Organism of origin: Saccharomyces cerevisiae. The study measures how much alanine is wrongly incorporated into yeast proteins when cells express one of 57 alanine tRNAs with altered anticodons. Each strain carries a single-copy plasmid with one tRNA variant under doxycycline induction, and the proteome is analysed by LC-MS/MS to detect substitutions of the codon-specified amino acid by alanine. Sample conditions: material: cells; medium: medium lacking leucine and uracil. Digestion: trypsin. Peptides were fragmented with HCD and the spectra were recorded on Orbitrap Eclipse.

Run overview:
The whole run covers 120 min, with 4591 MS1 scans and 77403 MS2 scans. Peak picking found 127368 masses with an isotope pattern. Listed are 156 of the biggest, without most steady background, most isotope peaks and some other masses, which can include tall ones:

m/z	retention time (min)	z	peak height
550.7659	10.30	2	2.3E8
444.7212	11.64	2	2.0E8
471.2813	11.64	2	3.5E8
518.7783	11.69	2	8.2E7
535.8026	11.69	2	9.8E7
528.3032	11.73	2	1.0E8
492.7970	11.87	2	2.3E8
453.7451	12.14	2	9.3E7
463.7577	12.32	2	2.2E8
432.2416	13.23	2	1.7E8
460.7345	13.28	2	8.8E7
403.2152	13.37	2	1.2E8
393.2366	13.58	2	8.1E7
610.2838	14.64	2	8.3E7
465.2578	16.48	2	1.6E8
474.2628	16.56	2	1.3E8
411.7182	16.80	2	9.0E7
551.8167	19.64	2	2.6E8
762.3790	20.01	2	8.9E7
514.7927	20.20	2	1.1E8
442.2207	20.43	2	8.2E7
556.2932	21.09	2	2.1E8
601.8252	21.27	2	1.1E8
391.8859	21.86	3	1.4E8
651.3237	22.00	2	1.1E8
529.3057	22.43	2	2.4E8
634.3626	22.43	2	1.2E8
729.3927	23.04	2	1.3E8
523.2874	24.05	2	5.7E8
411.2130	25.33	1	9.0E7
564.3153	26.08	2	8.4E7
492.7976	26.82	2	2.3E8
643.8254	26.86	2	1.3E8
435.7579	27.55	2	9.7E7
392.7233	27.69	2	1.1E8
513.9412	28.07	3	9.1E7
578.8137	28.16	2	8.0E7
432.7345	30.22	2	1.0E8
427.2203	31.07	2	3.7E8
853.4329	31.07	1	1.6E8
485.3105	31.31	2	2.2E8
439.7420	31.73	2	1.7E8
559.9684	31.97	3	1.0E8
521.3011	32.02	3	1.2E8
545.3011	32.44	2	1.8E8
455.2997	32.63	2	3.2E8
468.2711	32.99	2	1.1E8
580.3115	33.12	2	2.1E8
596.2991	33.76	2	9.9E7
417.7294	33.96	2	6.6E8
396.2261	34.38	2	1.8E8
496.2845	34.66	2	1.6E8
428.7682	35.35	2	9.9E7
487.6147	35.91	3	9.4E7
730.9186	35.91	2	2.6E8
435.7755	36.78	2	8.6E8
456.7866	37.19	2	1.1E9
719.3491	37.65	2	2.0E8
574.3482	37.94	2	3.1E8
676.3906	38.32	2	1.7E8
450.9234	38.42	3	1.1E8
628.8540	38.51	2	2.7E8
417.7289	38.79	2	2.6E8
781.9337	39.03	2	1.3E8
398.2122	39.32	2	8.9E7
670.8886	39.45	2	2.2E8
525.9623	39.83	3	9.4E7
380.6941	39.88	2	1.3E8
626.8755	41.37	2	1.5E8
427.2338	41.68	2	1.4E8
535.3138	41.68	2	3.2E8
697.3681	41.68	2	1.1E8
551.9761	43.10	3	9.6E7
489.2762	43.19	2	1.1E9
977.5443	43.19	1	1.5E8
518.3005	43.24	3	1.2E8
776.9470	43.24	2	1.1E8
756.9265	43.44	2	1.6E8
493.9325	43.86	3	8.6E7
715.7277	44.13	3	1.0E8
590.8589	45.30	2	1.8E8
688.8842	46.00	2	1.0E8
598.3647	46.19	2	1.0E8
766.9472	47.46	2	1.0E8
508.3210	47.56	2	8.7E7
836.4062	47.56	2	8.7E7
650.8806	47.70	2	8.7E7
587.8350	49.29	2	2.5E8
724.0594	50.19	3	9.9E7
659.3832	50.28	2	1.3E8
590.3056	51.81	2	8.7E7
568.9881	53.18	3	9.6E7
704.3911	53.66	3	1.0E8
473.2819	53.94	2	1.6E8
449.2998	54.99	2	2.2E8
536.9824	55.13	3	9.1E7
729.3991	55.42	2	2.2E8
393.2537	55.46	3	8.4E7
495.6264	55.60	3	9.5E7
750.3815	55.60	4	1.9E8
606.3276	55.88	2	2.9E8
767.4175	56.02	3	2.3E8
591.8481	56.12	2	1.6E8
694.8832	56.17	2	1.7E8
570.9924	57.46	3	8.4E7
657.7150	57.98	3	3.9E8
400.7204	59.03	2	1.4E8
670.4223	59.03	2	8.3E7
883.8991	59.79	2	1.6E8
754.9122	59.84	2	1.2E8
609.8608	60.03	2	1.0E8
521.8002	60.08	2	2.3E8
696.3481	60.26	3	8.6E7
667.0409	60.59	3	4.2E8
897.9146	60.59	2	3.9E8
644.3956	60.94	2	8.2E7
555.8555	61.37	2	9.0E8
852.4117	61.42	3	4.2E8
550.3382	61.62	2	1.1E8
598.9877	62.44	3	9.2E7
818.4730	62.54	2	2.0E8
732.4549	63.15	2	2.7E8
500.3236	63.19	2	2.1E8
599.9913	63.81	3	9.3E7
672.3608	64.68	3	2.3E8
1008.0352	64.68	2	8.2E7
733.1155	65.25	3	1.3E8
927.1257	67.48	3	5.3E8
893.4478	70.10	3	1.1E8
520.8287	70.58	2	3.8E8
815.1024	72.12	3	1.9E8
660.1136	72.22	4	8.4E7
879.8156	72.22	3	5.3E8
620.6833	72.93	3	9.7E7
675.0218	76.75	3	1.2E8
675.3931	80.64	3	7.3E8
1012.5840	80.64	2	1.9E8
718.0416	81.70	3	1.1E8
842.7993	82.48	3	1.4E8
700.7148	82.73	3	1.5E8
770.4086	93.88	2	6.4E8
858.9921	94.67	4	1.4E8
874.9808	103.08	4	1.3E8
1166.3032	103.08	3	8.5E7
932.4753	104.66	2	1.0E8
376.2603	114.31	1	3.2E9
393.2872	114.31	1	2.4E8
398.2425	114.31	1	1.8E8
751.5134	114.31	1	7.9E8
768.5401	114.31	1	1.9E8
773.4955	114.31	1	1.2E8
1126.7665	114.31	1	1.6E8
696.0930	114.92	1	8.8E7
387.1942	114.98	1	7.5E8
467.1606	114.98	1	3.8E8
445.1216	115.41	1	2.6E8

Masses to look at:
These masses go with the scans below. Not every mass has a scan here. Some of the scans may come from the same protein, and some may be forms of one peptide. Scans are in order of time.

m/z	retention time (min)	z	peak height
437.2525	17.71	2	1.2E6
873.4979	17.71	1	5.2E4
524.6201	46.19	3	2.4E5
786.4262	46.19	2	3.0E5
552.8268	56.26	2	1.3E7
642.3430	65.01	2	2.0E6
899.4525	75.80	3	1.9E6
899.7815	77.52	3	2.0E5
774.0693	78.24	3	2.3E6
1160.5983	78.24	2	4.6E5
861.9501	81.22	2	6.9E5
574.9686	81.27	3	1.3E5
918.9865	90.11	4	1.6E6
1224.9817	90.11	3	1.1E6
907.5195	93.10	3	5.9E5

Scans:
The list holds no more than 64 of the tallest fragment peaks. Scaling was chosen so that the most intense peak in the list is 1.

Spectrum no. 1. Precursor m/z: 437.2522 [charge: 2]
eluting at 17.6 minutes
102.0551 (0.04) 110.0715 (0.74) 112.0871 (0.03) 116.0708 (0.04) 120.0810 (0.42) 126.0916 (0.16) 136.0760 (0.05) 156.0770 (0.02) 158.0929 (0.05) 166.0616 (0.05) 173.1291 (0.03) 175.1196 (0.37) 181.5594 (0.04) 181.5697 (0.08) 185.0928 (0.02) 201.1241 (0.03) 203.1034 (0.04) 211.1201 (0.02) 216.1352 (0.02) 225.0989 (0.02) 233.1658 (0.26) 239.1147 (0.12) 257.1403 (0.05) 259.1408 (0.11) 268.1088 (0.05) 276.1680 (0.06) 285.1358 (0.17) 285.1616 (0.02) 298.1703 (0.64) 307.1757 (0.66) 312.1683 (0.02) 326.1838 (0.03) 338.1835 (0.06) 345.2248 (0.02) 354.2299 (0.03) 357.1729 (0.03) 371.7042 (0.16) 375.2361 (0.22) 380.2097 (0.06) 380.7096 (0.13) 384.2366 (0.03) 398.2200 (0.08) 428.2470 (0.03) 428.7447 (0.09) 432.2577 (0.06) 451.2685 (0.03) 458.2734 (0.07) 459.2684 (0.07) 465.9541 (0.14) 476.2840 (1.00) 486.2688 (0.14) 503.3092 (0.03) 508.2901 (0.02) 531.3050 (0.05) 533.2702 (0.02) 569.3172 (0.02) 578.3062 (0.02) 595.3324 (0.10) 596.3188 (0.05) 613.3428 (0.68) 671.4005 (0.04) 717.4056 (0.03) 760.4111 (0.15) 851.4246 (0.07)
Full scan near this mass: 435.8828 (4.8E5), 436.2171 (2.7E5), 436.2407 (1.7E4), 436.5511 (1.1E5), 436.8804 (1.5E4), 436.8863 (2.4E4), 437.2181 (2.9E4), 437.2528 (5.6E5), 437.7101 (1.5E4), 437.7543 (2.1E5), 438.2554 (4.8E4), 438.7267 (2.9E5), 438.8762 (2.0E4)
Leading candidate: LFHTVTR (0.99)
Source protein: Dolichyl-phosphate-mannose--protein mannosyltransferase 1 (PMT1, P33775)
Matched peaks: 175.1196: y1; 276.1680: y2; 375.2361: y3; 476.2840: y4; 613.3428: y5; 307.1757: y5^2; 760.4111: y6; 380.7096: y6^2; 398.2200: b3; 158.0929: y1-17; 259.1408: y2-17; 458.2734: y4-18; 595.3324: y5-18; 596.3188: y5-17; 298.1703: y5-18^2; 371.7042: y6-18^2; 380.2097: b3-18; 233.1658: a2; 428.2470: parent-18^2; 173.1291: TV-28 internal; 201.1241: TV internal; 211.1201: HT-28 internal; 239.1147: HT internal; 257.1403: FH-28 internal; 285.1358: FH internal; 338.1835: HTV internal; 110.0715: imm(H); 112.0871: imm(R-17); 120.0810: imm(F)

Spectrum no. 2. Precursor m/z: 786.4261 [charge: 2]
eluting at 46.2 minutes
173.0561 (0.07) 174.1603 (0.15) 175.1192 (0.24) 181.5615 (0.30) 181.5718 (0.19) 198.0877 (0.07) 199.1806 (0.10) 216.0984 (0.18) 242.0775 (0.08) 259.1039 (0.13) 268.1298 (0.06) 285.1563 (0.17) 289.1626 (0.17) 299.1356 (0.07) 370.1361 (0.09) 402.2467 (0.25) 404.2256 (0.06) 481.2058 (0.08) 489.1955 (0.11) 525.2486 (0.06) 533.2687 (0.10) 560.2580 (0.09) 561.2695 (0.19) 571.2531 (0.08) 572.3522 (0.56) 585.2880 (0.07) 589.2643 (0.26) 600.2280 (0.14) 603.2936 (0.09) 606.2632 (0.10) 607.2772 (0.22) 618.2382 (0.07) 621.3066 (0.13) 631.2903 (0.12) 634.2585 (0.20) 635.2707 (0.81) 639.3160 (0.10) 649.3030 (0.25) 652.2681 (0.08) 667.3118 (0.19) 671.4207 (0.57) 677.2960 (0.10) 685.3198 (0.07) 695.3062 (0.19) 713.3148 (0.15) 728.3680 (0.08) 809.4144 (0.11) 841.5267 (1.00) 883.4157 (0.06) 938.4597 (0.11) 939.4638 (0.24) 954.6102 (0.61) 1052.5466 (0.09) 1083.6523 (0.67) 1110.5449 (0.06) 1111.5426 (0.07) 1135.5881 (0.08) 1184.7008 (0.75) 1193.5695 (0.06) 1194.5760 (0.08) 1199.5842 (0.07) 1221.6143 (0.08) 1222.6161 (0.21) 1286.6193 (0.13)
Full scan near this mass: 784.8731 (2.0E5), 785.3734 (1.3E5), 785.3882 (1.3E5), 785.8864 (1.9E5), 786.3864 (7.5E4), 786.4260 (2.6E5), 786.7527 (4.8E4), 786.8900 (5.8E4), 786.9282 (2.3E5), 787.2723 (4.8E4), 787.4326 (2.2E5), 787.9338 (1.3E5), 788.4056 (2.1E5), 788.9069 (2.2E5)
Leading candidate: GDSQTEIK[Acetyl]VK[Acetyl]LNR (0.90)
Source protein: Trafficking protein particle complex subunit BET3 (BET3, P36149)
Matched peaks: 175.1192: y1; 289.1626: y2; 402.2467: y3; 572.3522: y4; 671.4207: y5; 841.5267: y6; 954.6102: y7; 1083.6523: y8; 1184.7008: y9; 173.0561: b2; 489.1955: b5; 618.2382: b6; 242.0775: b3-18; 370.1361: b4-18; 600.2280: b6-18; 713.3148: b7-18; 883.4157: b8-18; 198.0877: SQ-18 internal; 216.0984: SQ internal

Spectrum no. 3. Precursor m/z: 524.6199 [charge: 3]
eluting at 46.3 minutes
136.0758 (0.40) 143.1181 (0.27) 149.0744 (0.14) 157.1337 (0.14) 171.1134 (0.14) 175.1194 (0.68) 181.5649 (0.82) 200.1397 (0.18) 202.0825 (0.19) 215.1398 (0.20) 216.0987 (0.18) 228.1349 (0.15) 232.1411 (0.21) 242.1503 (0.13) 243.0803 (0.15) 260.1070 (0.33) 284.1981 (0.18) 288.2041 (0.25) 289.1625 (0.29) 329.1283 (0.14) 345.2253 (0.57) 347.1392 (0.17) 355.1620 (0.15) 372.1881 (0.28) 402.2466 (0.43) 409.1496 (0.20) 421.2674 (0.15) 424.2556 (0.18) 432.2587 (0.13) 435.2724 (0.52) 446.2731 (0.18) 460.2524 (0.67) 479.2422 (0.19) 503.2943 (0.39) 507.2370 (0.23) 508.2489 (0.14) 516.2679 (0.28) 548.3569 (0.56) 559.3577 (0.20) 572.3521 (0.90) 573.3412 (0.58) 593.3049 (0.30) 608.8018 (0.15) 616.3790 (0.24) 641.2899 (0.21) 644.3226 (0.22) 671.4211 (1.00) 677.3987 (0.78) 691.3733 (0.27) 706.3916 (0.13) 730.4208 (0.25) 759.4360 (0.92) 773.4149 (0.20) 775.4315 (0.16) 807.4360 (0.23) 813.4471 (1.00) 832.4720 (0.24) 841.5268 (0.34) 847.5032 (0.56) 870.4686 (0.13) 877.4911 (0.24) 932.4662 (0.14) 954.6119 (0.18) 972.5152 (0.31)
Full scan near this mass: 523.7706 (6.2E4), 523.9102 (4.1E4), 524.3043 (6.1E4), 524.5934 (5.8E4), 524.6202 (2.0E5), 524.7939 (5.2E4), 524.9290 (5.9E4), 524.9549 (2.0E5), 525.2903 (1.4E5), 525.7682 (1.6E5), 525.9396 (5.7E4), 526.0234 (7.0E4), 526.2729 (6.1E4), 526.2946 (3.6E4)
The same neutral mass as scan 2, in a different charge state and at about the same time. Shared peaks include that scan's y1, y2, y3, y4, y5, y6 and y7.
Leading candidate: GDSQTEIK[Acetyl]VK[Acetyl]LNR (0.90)
Source protein: Trafficking protein particle complex subunit BET3 (BET3, P36149)
Matched peaks: 175.1194: y1; 289.1625: y2; 402.2466: y3; 572.3521: y4; 671.4211: y5; 841.5268: y6; 421.2674: y6^2; 954.6119: y7; 143.1181: imm(K(ac))

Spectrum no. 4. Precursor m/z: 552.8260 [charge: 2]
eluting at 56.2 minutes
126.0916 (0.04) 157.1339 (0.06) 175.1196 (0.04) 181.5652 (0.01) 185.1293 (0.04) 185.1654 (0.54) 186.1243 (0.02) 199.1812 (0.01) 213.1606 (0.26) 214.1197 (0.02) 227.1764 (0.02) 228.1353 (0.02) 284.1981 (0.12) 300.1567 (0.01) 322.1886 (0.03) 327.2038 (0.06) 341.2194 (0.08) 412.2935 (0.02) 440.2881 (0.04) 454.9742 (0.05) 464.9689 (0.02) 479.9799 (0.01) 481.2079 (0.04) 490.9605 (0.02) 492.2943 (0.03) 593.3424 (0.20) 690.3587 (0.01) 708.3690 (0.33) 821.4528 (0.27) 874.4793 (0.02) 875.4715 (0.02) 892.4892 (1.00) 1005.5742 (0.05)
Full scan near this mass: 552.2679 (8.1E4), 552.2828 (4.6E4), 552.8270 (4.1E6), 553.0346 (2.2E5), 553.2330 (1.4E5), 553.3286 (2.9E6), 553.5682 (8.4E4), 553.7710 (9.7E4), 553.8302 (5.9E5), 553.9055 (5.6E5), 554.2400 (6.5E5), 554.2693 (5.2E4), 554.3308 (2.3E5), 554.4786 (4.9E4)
Leading candidate: VIALDTK[Acetyl]FR (0.99)
Source protein: Dolichyl-phosphate-mannose--protein mannosyltransferase 1 (PMT1, P33775)
Matched peaks: 175.1196: y1; 322.1886: y2; 492.2943: y3; 593.3424: y4; 708.3690: y5; 821.4528: y6; 892.4892: y7; 1005.5742: y8; 213.1606: b2; 284.1981: b3; 690.3587: y5-18; 874.4793: y7-18; 875.4715: y7-17; 185.1654: a2; 157.1339: IA-28 internal; 185.1293: IA internal; 300.1567: ALD internal; 126.0916: imm(K(ac)-17)

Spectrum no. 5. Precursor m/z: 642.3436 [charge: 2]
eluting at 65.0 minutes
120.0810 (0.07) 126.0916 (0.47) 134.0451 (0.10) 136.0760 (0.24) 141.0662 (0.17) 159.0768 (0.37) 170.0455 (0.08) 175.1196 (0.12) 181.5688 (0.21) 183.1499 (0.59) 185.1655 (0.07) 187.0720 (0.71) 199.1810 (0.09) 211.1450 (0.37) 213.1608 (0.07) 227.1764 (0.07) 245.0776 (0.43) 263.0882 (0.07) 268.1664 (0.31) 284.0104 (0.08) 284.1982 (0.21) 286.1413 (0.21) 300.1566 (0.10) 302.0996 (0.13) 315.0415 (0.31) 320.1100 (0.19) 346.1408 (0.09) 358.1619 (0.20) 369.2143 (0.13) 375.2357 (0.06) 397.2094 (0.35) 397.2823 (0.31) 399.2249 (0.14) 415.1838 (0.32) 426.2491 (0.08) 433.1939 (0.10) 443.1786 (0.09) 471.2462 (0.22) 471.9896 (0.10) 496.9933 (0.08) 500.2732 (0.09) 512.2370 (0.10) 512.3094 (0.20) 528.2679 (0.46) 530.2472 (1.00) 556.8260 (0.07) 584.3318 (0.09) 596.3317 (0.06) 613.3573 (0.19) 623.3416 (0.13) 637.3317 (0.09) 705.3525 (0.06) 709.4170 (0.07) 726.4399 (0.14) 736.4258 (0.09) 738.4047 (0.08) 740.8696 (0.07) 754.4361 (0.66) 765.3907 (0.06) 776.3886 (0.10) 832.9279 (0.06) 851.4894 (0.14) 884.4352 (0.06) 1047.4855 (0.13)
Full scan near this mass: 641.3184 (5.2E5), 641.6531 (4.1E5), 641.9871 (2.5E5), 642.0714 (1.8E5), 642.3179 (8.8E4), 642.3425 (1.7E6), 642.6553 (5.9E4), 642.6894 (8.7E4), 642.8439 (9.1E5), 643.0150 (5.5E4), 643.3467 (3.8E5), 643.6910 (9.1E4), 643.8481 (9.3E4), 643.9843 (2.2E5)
Leading candidate: ILK[Acetyl]DEIPIGED (0.99)
Source protein: Trafficking protein particle complex subunit BET3 (BET3, P36149)
Matched peaks: 134.0451: y1; 263.0882: y2; 320.1100: y3; 433.1939: y4; 530.2472: y5; 227.1764: b2; 397.2823: b3; 512.3094: b4; 754.4361: b6; 851.4894: b7; 426.2491: b7^2; 245.0776: y2-18; 302.0996: y3-18; 415.1838: y4-18; 512.2370: y5-18; 623.3416: b5-18; 736.4258: b6-18; 199.1810: a2; 726.4399: a6; 268.1664: PIG internal; 300.1566: IGE internal; 358.1619: DEI internal; 397.2094: PIGE internal; 399.2249: LK[Acetyl]D internal; 528.2679: LK[Acetyl]DE internal; 126.0916: imm(K(ac)-17)

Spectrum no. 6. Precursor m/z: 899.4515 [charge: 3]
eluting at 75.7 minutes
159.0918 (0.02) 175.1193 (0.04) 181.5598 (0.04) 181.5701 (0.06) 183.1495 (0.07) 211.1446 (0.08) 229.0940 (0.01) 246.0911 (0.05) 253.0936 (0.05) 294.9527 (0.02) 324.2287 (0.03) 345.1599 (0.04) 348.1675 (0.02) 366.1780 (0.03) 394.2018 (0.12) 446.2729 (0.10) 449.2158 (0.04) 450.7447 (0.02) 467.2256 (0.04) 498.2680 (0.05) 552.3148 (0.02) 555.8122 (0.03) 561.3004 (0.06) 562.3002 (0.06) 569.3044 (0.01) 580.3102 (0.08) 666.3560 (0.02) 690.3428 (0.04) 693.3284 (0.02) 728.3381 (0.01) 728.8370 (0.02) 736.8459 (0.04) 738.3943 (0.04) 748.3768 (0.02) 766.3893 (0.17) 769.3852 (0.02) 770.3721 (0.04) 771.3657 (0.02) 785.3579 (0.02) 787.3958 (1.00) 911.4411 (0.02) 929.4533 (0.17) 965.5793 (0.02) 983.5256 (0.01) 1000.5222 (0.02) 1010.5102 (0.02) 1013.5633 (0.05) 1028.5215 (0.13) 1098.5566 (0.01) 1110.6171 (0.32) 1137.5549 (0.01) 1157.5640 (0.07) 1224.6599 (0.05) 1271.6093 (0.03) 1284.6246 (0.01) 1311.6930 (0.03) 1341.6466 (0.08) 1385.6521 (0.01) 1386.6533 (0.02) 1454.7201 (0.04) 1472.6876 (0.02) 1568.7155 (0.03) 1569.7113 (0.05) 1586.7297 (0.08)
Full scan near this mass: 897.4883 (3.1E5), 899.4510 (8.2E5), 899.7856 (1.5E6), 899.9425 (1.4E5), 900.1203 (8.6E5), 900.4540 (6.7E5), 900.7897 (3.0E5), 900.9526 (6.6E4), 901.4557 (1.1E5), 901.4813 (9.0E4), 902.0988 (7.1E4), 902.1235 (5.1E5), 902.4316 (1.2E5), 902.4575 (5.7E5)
Leading candidate: HDLTLWYVENNSNPLLPEDTK[Acetyl]R (0.99)
Source protein: Dolichyl-phosphate-mannose--protein mannosyltransferase 1 (PMT1, P33775)
Matched peaks: 175.1193: y1; 446.2729: y3; 561.3004: y4; 690.3428: y5; 787.3958: y6; 394.2018: y6^2; 450.7447: y7^2; 1013.5633: y8; 1110.6171: y9; 555.8122: y9^2; 1224.6599: y10; 1311.6930: y11; 253.0936: b2; 366.1780: b3; 467.2256: b4; 580.3102: b5; 766.3893: b6; 929.4533: b7; 1028.5215: b8; 1157.5640: b9; 1271.6093: b10; 1385.6521: b11; 693.3284: b11^2; 1472.6876: b12; 736.8459: b12^2; 1586.7297: b13; 769.3852: y6-18; 770.3721: y6-17; 348.1675: b3-18; 449.2158: b4-18; 562.3002: b5-18; 748.3768: b6-18; 911.4411: b7-18; 1010.5102: b8-18; 728.3381: b12-17^2; 1568.7155: b13-18; 1569.7113: b13-17; 785.3579: b13-17^2; 552.3148: a5; 738.3943: a6; 1000.5222: a8; 183.1495: PL-28 internal; 211.1446: PL internal; 229.0940: NN internal; 324.2287: PLL internal; 159.0918: imm(W); 728.8370: b12-17^2 isotope; 1386.6533: b11 isotope

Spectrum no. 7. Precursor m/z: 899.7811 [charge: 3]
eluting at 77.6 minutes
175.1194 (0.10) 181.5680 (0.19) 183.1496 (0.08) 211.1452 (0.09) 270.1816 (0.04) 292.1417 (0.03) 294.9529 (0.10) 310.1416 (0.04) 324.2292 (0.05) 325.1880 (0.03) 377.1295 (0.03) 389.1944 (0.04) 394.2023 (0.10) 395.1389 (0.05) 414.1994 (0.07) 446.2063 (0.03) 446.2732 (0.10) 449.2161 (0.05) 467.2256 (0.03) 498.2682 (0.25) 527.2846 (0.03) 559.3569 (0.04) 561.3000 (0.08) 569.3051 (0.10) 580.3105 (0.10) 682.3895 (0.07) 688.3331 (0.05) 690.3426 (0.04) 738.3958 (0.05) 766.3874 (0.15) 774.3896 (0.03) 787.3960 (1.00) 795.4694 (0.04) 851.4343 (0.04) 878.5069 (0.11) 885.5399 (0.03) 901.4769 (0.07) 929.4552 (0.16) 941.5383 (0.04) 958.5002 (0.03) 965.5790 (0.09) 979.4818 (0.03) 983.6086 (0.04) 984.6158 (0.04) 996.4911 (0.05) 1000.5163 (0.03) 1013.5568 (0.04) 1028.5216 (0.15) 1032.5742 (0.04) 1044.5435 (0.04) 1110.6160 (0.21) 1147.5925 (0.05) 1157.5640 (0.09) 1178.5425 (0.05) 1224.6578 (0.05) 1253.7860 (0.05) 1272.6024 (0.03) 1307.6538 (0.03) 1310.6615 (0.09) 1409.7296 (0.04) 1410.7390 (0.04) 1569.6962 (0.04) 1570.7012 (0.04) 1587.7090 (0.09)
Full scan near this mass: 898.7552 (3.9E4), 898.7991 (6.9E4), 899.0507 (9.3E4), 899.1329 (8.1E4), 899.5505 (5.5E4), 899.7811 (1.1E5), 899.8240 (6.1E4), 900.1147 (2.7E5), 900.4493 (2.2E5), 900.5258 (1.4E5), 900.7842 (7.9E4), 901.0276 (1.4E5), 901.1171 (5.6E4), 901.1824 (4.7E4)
Compared with scan 6, the neutral mass is about 0.99 Da heavier. Shared peaks include scan 6's y3, y4, y5, y6, y6^2, y8, y9 and y10. Shifted by that mass: scan 6's b10 to 1272.6024, b13 to 1587.7090.
Leading candidate: HDLTLWYVEN[Deamidated]NSNPLLPEDTK[Acetyl]R (0.75) / HDLTLWYVENN[Deamidated]SNPLLPEDTK[Acetyl]R (0.15)
Source protein: Dolichyl-phosphate-mannose--protein mannosyltransferase 1 (PMT1, P33775)
Matched peaks, taking the likeliest candidate: 175.1194: y1; 446.2732: y3; 561.3000: y4; 690.3426: y5; 787.3960: y6; 394.2023: y6^2; 1013.5568: y8; 1110.6160: y9; 1224.6578: y10; 467.2256: b4; 580.3105: b5; 766.3874: b6; 929.4552: b7; 1028.5216: b8; 1157.5640: b9; 1272.6024: b10; 1587.7090: b13; 449.2161: b4-18; 1569.6962: b13-18; 738.3958: a6; 183.1496: PL-28 internal; 211.1452: PL internal; 324.2292: PLL internal; 325.1880: NPL internal; 1570.7012: b13-18 isotope

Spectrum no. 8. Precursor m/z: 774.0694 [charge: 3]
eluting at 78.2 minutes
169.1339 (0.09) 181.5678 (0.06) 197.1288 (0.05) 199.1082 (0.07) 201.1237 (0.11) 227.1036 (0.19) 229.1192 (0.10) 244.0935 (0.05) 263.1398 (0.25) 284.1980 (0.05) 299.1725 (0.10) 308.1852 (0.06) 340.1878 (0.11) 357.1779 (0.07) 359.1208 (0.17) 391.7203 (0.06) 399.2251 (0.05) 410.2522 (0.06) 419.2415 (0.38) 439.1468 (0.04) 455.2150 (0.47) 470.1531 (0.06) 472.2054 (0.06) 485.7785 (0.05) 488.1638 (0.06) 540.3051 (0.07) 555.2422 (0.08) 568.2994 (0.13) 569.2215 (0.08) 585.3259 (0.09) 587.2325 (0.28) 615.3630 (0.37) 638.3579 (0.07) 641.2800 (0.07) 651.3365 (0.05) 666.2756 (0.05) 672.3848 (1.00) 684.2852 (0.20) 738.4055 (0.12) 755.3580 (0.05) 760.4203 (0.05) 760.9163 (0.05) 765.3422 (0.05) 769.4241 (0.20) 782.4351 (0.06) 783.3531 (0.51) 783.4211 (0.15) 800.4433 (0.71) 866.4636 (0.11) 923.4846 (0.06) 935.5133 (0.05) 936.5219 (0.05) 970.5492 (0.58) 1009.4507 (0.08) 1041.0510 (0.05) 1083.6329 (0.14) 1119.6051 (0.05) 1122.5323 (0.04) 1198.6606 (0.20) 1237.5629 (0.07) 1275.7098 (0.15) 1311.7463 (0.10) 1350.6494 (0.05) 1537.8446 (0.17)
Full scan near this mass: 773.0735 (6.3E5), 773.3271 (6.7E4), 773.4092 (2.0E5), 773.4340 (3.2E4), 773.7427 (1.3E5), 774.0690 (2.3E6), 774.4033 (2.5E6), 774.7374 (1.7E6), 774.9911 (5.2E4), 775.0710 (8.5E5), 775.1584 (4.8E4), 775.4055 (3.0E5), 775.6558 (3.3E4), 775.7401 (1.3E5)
Leading candidate: VEQDDPVPELDIK[Acetyl]QGPVRPF (0.99)
Source protein: Dolichyl-phosphate-mannose--protein mannosyltransferase 1 (PMT1, P33775)
Matched peaks: 263.1398: y2; 419.2415: y3; 615.3630: y5; 308.1852: y5^2; 672.3848: y6; 800.4433: y7; 970.5492: y8; 485.7785: y8^2; 1083.6329: y9; 1198.6606: y10; 1311.7463: y11; 1537.8446: y13; 769.4241: y13^2; 229.1192: b2; 357.1779: b3; 472.2054: b4; 587.2325: b5; 684.2852: b6; 783.3531: b7; 1009.4507: b9; 1122.5323: b10; 1237.5629: b11; 1350.6494: b12; 783.4211: y7-17; 760.4203: y13-18^2; 760.9163: y13-17^2; 569.2215: b5-18; 666.2756: b6-18; 765.3422: b7-18; 201.1237: a2; 755.3580: a7; 169.1339: PV-28 internal; 197.1288: PV internal; 199.1082: PE-28 internal; 227.1036: PE internal; 244.0935: QD internal; 284.1980: IK[Acetyl] internal; 299.1725: K[Acetyl]Q internal; 340.1878: PEL internal; 359.1208: QDD internal; 399.2251: DIK[Acetyl] internal; 410.2522: GPVR internal; 455.2150: PELD internal; 488.1638: EQDD internal; 568.2994: PELDI internal; 651.3365: PVPELD internal; 738.4055: PELDIK[Acetyl] internal

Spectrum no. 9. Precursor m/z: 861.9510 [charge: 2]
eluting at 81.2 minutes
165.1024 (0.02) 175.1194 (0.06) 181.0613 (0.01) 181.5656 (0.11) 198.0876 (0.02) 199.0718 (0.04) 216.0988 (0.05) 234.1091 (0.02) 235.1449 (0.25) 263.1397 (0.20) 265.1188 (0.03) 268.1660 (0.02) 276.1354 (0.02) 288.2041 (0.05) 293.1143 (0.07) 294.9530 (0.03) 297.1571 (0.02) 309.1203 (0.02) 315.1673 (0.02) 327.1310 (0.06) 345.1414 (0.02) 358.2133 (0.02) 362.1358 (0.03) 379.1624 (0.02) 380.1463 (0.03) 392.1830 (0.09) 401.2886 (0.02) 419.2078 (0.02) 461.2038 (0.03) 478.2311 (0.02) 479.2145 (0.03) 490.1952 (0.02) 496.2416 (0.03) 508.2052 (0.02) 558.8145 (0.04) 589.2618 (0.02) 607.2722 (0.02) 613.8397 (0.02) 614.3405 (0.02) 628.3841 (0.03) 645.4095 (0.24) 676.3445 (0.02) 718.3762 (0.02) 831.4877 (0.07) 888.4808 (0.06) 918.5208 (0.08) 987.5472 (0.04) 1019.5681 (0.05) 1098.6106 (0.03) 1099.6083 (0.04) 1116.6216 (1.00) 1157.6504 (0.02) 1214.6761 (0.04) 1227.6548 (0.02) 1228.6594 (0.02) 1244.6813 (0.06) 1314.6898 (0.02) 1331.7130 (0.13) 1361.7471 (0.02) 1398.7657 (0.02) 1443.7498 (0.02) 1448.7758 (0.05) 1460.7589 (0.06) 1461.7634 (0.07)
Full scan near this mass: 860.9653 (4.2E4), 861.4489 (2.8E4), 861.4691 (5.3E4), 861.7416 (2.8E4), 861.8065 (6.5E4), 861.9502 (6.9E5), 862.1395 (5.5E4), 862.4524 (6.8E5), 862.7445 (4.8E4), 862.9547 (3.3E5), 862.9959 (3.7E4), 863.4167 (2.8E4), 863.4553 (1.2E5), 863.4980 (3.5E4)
Leading candidate: VYESQPTSWPFLLR (0.99)
Source protein: Dolichyl-phosphate-mannose--protein mannosyltransferase 1 (PMT1, P33775)
Matched peaks: 175.1194: y1; 288.2041: y2; 401.2886: y3; 645.4095: y5; 831.4877: y6; 918.5208: y7; 1019.5681: y8; 1116.6216: y9; 558.8145: y9^2; 1244.6813: y10; 1331.7130: y11; 1460.7589: y12; 263.1397: b2; 392.1830: b3; 479.2145: b4; 607.2722: b5; 628.3841: y5-17; 1098.6106: y9-18; 1227.6548: y10-17; 613.8397: y10-18^2; 1314.6898: y11-17; 461.2038: b4-18; 589.2618: b5-18; 235.1449: a2; 198.0876: SQ-18 internal; 216.0988: SQ internal; 265.1188: YE-28 internal; 293.1143: YE internal; 327.1310: ESQ-18 internal; 345.1414: ESQ internal; 358.2133: PFL internal; 362.1358: YES-18 internal; 380.1463: YES internal; 508.2052: YESQ internal; 614.3405: y10-18^2 isotope; 1099.6083: y9-18 isotope; 1228.6594: y10-17 isotope; 1461.7634: y12 isotope

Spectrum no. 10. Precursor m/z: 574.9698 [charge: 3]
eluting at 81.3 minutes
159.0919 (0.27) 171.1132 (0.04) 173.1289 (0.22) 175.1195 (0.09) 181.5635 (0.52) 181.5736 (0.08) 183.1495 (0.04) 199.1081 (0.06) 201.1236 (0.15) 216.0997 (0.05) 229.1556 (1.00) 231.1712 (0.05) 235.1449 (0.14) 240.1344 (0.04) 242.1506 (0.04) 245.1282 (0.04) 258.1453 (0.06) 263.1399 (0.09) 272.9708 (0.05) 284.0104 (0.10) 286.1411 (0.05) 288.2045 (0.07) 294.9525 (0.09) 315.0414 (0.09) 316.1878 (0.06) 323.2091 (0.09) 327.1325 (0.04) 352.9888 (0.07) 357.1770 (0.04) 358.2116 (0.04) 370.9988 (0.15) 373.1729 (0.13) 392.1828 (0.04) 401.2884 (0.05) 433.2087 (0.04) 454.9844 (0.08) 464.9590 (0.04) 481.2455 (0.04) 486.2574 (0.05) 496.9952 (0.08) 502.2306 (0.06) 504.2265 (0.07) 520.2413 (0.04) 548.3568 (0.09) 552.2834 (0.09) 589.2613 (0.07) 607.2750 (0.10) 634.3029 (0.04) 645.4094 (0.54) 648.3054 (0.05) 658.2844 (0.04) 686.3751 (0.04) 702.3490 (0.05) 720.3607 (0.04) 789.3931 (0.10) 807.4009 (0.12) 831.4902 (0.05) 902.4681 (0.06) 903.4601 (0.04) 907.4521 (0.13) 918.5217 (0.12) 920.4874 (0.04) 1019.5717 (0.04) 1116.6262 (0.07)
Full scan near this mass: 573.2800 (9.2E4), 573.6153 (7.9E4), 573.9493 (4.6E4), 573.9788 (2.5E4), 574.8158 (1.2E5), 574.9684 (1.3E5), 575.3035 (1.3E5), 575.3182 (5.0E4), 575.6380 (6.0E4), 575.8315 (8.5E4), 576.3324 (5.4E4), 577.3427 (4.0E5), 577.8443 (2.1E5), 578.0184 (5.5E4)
Same neutral mass as scan 9, at another charge and at about the same time. The peaks in common include scan 9's y1, y2, y3, y5, y6, y7, y8 and y9.
Leading candidate: VYESQPTSWPFLLR (0.98)
Source protein: Dolichyl-phosphate-mannose--protein mannosyltransferase 1 (PMT1, P33775)
Matched peaks: 175.1195: y1; 288.2045: y2; 401.2884: y3; 548.3568: y4; 645.4094: y5; 323.2091: y5^2; 831.4902: y6; 918.5217: y7; 1019.5717: y8; 1116.6262: y9; 263.1399: b2; 392.1828: b3; 607.2750: b5; 245.1282: b2-18; 589.2613: b5-18; 235.1449: a2; 286.1411: PTS internal; 358.2116: PFL internal; 159.0919: imm(W)

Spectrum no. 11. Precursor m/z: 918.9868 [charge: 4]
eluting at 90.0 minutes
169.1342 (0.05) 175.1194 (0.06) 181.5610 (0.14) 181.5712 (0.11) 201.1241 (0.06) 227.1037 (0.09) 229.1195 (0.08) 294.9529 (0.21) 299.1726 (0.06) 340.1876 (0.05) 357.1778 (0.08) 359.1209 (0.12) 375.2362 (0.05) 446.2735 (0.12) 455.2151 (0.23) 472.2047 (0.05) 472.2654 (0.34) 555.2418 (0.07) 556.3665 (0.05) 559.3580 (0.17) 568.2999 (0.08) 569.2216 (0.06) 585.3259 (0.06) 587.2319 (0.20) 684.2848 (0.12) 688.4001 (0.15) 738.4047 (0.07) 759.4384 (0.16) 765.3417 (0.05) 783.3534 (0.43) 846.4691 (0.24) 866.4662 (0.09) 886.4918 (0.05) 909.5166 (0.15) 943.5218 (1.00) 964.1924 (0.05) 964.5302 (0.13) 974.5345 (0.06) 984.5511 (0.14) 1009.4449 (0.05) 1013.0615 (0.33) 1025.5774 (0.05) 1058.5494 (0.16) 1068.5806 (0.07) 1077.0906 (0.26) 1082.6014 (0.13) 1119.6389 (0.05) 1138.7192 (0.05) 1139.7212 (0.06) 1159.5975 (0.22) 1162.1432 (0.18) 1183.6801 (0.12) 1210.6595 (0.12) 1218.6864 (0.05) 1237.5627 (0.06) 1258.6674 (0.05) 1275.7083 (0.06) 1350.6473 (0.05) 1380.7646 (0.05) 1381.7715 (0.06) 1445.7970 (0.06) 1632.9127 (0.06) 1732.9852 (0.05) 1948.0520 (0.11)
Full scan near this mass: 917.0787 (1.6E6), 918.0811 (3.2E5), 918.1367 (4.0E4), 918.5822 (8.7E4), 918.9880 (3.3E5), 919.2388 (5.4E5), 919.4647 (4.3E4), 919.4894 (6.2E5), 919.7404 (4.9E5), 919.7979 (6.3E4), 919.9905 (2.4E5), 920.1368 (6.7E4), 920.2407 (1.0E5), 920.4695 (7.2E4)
Compared with scan 8, this peptide measures about 1352.73 Da heavier. The peaks in common include scan 8's b3, b4, b5, b6, b7, b9, b11 and b12. Moved by the same mass, divided by the ion's charge: that scan's y5^2 to 984.5511 (y18^2 here), y8^2 to 1162.1432 (y21^2 here), y13^2 to 1445.7970 (y26^2 here).
Leading candidate: VEQDDPVPELDIK[Acetyl]QGPVRPFIVTDPSAELASLR (0.99)
Source protein: Dolichyl-phosphate-mannose--protein mannosyltransferase 1 (PMT1, P33775)
Matched peaks: 175.1194: y1; 375.2362: y3; 446.2735: y4; 559.3580: y5; 688.4001: y6; 759.4384: y7; 846.4691: y8; 943.5218: y9; 472.2654: y9^2; 1058.5494: y10; 1159.5975: y11; 1258.6674: y12; 886.4918: y16^2; 984.5511: y18^2; 1013.0615: y19^2; 1077.0906: y20^2; 1162.1432: y21^2; 1218.6864: y22^2; 1445.7970: y26^2; 964.1924: y26^3; 229.1195: b2; 357.1778: b3; 472.2047: b4; 587.2319: b5; 684.2848: b6; 783.3534: b7; 1009.4449: b9; 1237.5627: b11; 1350.6473: b12; 1068.5806: y20-17^2; 569.2216: b5-18; 765.3417: b7-18; 201.1241: a2; 227.1037: PE internal; 299.1726: K[Acetyl]Q internal; 340.1876: PEL internal; 359.1209: QDD internal; 455.2151: PELD internal; 568.2999: PELDI internal; 738.4047: PELDIK[Acetyl] internal; 964.5302: y26^3 isotope

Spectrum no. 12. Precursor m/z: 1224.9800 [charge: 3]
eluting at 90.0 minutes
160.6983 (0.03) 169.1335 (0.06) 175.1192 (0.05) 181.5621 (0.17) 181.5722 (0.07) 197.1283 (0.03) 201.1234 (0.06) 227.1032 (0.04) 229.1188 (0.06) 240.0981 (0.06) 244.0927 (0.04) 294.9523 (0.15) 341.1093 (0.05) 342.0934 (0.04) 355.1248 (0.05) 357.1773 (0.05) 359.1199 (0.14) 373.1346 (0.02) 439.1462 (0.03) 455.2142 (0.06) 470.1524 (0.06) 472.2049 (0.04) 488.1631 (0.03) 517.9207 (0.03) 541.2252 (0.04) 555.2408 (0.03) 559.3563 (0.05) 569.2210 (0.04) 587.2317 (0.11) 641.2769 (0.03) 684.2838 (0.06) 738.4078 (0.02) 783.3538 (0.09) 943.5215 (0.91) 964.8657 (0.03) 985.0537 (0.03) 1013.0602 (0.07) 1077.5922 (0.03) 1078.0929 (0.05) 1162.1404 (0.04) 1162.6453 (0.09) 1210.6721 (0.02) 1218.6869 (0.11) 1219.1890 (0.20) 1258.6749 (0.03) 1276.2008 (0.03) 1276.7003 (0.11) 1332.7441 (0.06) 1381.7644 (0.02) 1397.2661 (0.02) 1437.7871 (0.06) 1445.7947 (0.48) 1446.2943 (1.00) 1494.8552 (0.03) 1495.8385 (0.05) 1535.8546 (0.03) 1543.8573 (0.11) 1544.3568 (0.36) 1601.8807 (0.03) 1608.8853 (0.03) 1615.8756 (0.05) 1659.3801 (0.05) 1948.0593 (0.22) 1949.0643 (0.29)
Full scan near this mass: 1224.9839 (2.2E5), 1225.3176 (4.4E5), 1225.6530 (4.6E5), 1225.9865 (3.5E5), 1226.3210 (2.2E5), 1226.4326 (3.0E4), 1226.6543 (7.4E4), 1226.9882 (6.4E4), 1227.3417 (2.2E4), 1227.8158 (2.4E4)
The same neutral mass as scan 11, in a different charge state and at about the same time. Recurring here: that scan's y1, y5, y9, y12, y19^2, y21^2, y22^2 and y26^2.
Leading candidate: VEQDDPVPELDIK[Acetyl]QGPVRPFIVTDPSAELASLR (0.99)
Source protein: Dolichyl-phosphate-mannose--protein mannosyltransferase 1 (PMT1, P33775)
Matched peaks: 175.1192: y1; 559.3563: y5; 943.5215: y9; 1258.6749: y12; 1615.8756: y15; 1013.0602: y19^2; 1162.1404: y21^2; 1218.6869: y22^2; 1276.2008: y23^2; 1332.7441: y24^2; 1397.2661: y25^2; 1445.7947: y26^2; 1543.8573: y28^2; 229.1188: b2; 357.1773: b3; 472.2049: b4; 587.2317: b5; 684.2838: b6; 783.3538: b7; 569.2210: b5-18; 201.1234: a2; 355.1248: EQD-18 internal; 359.1199: QDD internal; 373.1346: EQD internal; 455.2142: PELD internal; 488.1631: EQDD internal; 738.4078: PELDIK[Acetyl] internal; 1162.6453: y21^2 isotope; 1219.1890: y22^2 isotope; 1446.2943: y26^2 isotope; 1544.3568: y28^2 isotope

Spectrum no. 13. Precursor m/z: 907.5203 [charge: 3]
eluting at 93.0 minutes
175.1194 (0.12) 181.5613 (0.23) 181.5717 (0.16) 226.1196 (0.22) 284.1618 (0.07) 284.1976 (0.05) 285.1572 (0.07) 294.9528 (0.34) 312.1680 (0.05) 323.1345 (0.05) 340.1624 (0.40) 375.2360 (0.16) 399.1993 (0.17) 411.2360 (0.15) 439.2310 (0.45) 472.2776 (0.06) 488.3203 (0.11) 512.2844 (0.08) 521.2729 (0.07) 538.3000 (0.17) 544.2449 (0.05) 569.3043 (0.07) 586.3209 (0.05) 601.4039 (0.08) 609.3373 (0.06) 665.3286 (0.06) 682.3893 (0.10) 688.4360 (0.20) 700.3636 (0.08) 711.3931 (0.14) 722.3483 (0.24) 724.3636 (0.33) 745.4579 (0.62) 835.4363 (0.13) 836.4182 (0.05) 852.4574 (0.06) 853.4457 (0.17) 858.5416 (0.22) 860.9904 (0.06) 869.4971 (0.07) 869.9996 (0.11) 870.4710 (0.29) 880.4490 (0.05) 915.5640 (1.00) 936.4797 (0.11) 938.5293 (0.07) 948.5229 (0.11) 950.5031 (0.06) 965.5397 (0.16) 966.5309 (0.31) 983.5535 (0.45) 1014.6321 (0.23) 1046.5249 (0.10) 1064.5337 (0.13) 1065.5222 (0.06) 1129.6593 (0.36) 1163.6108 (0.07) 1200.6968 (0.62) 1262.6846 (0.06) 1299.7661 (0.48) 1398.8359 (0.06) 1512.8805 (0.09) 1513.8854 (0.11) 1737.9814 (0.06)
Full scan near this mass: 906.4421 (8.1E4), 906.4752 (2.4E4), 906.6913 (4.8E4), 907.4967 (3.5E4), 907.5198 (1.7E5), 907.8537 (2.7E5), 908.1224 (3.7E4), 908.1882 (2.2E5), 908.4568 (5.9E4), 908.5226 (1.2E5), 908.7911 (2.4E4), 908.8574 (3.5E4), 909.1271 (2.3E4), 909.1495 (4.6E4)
Leading candidate: STLK[Acetyl]NNK[Acetyl]IPQNVVADVGIGSIISLR (0.90)
Source protein: Dolichyl-phosphate-mannose--protein mannosyltransferase 1 (PMT1, P33775)
Matched peaks: 175.1194: y1; 375.2360: y3; 488.3203: y4; 601.4039: y5; 688.4360: y6; 745.4579: y7; 858.5416: y8; 915.5640: y9; 1014.6321: y10; 1129.6593: y11; 1200.6968: y12; 1299.7661: y13; 1398.8359: y14; 1512.8805: y15; 1737.9814: y17; 869.4971: y17^2; 472.2776: b4; 586.3209: b5; 700.3636: b6; 870.4710: b7; 983.5535: b8; 711.3931: b12^2; 860.9904: y17-17^2; 284.1618: b3-18; 852.4574: b7-18; 853.4457: b7-17; 965.5397: b8-18; 966.5309: b8-17; 226.1196: PQ internal; 284.1976: LK[Acetyl] internal; 285.1572: K[Acetyl]N internal; 340.1624: PQN internal; 399.1993: K[Acetyl]NN internal; 439.2310: PQNV internal; 512.2844: LK[Acetyl]NN internal; 538.3000: PQNVV internal; 569.3043: K[Acetyl]NNK[Acetyl] internal; 609.3373: PQNVVA internal; 869.9996: y17^2 isotope; 1513.8854: y15 isotope

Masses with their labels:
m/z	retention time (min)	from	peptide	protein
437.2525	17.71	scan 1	LFHTVTR	PMT1
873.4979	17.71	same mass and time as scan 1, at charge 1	LFHTVTR	PMT1
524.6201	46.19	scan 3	GDSQTEIK[Acetyl]VK[Acetyl]LNR	BET3
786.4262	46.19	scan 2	GDSQTEIK[Acetyl]VK[Acetyl]LNR	BET3
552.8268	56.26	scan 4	VIALDTK[Acetyl]FR	PMT1
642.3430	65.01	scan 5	ILK[Acetyl]DEIPIGED	BET3
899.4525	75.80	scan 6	HDLTLWYVENNSNPLLPEDTK[Acetyl]R	PMT1
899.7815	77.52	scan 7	HDLTLWYVEN[Deamidated]NSNPLLPEDTK[Acetyl]R (uncertain)	PMT1
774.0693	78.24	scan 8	VEQDDPVPELDIK[Acetyl]QGPVRPF	PMT1
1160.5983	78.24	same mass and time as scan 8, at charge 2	VEQDDPVPELDIK[Acetyl]QGPVRPF	PMT1
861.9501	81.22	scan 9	VYESQPTSWPFLLR	PMT1
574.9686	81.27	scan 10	VYESQPTSWPFLLR	PMT1
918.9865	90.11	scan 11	VEQDDPVPELDIK[Acetyl]QGPVRPFIVTDPSAELASLR	PMT1
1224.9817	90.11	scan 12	VEQDDPVPELDIK[Acetyl]QGPVRPFIVTDPSAELASLR	PMT1
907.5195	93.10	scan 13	STLK[Acetyl]NNK[Acetyl]IPQNVVADVGIGSIISLR	PMT1

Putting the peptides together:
- Scans 1, 4, 6, 7, 8, 9, 10, 11, 12 and 13: 7 peptides of Dolichyl-phosphate-mannose--protein mannosyltransferase 1 (PMT1, P33775). These scans cover residues 10-42, 312-336, 399-405, 461-469, 504-525 and 556-569 of its 817 residues.
- Scans 2, 3 and 5: 2 peptides of Trafficking protein particle complex subunit BET3 (BET3, P36149). These scans cover residues 170-193 of its 193 residues.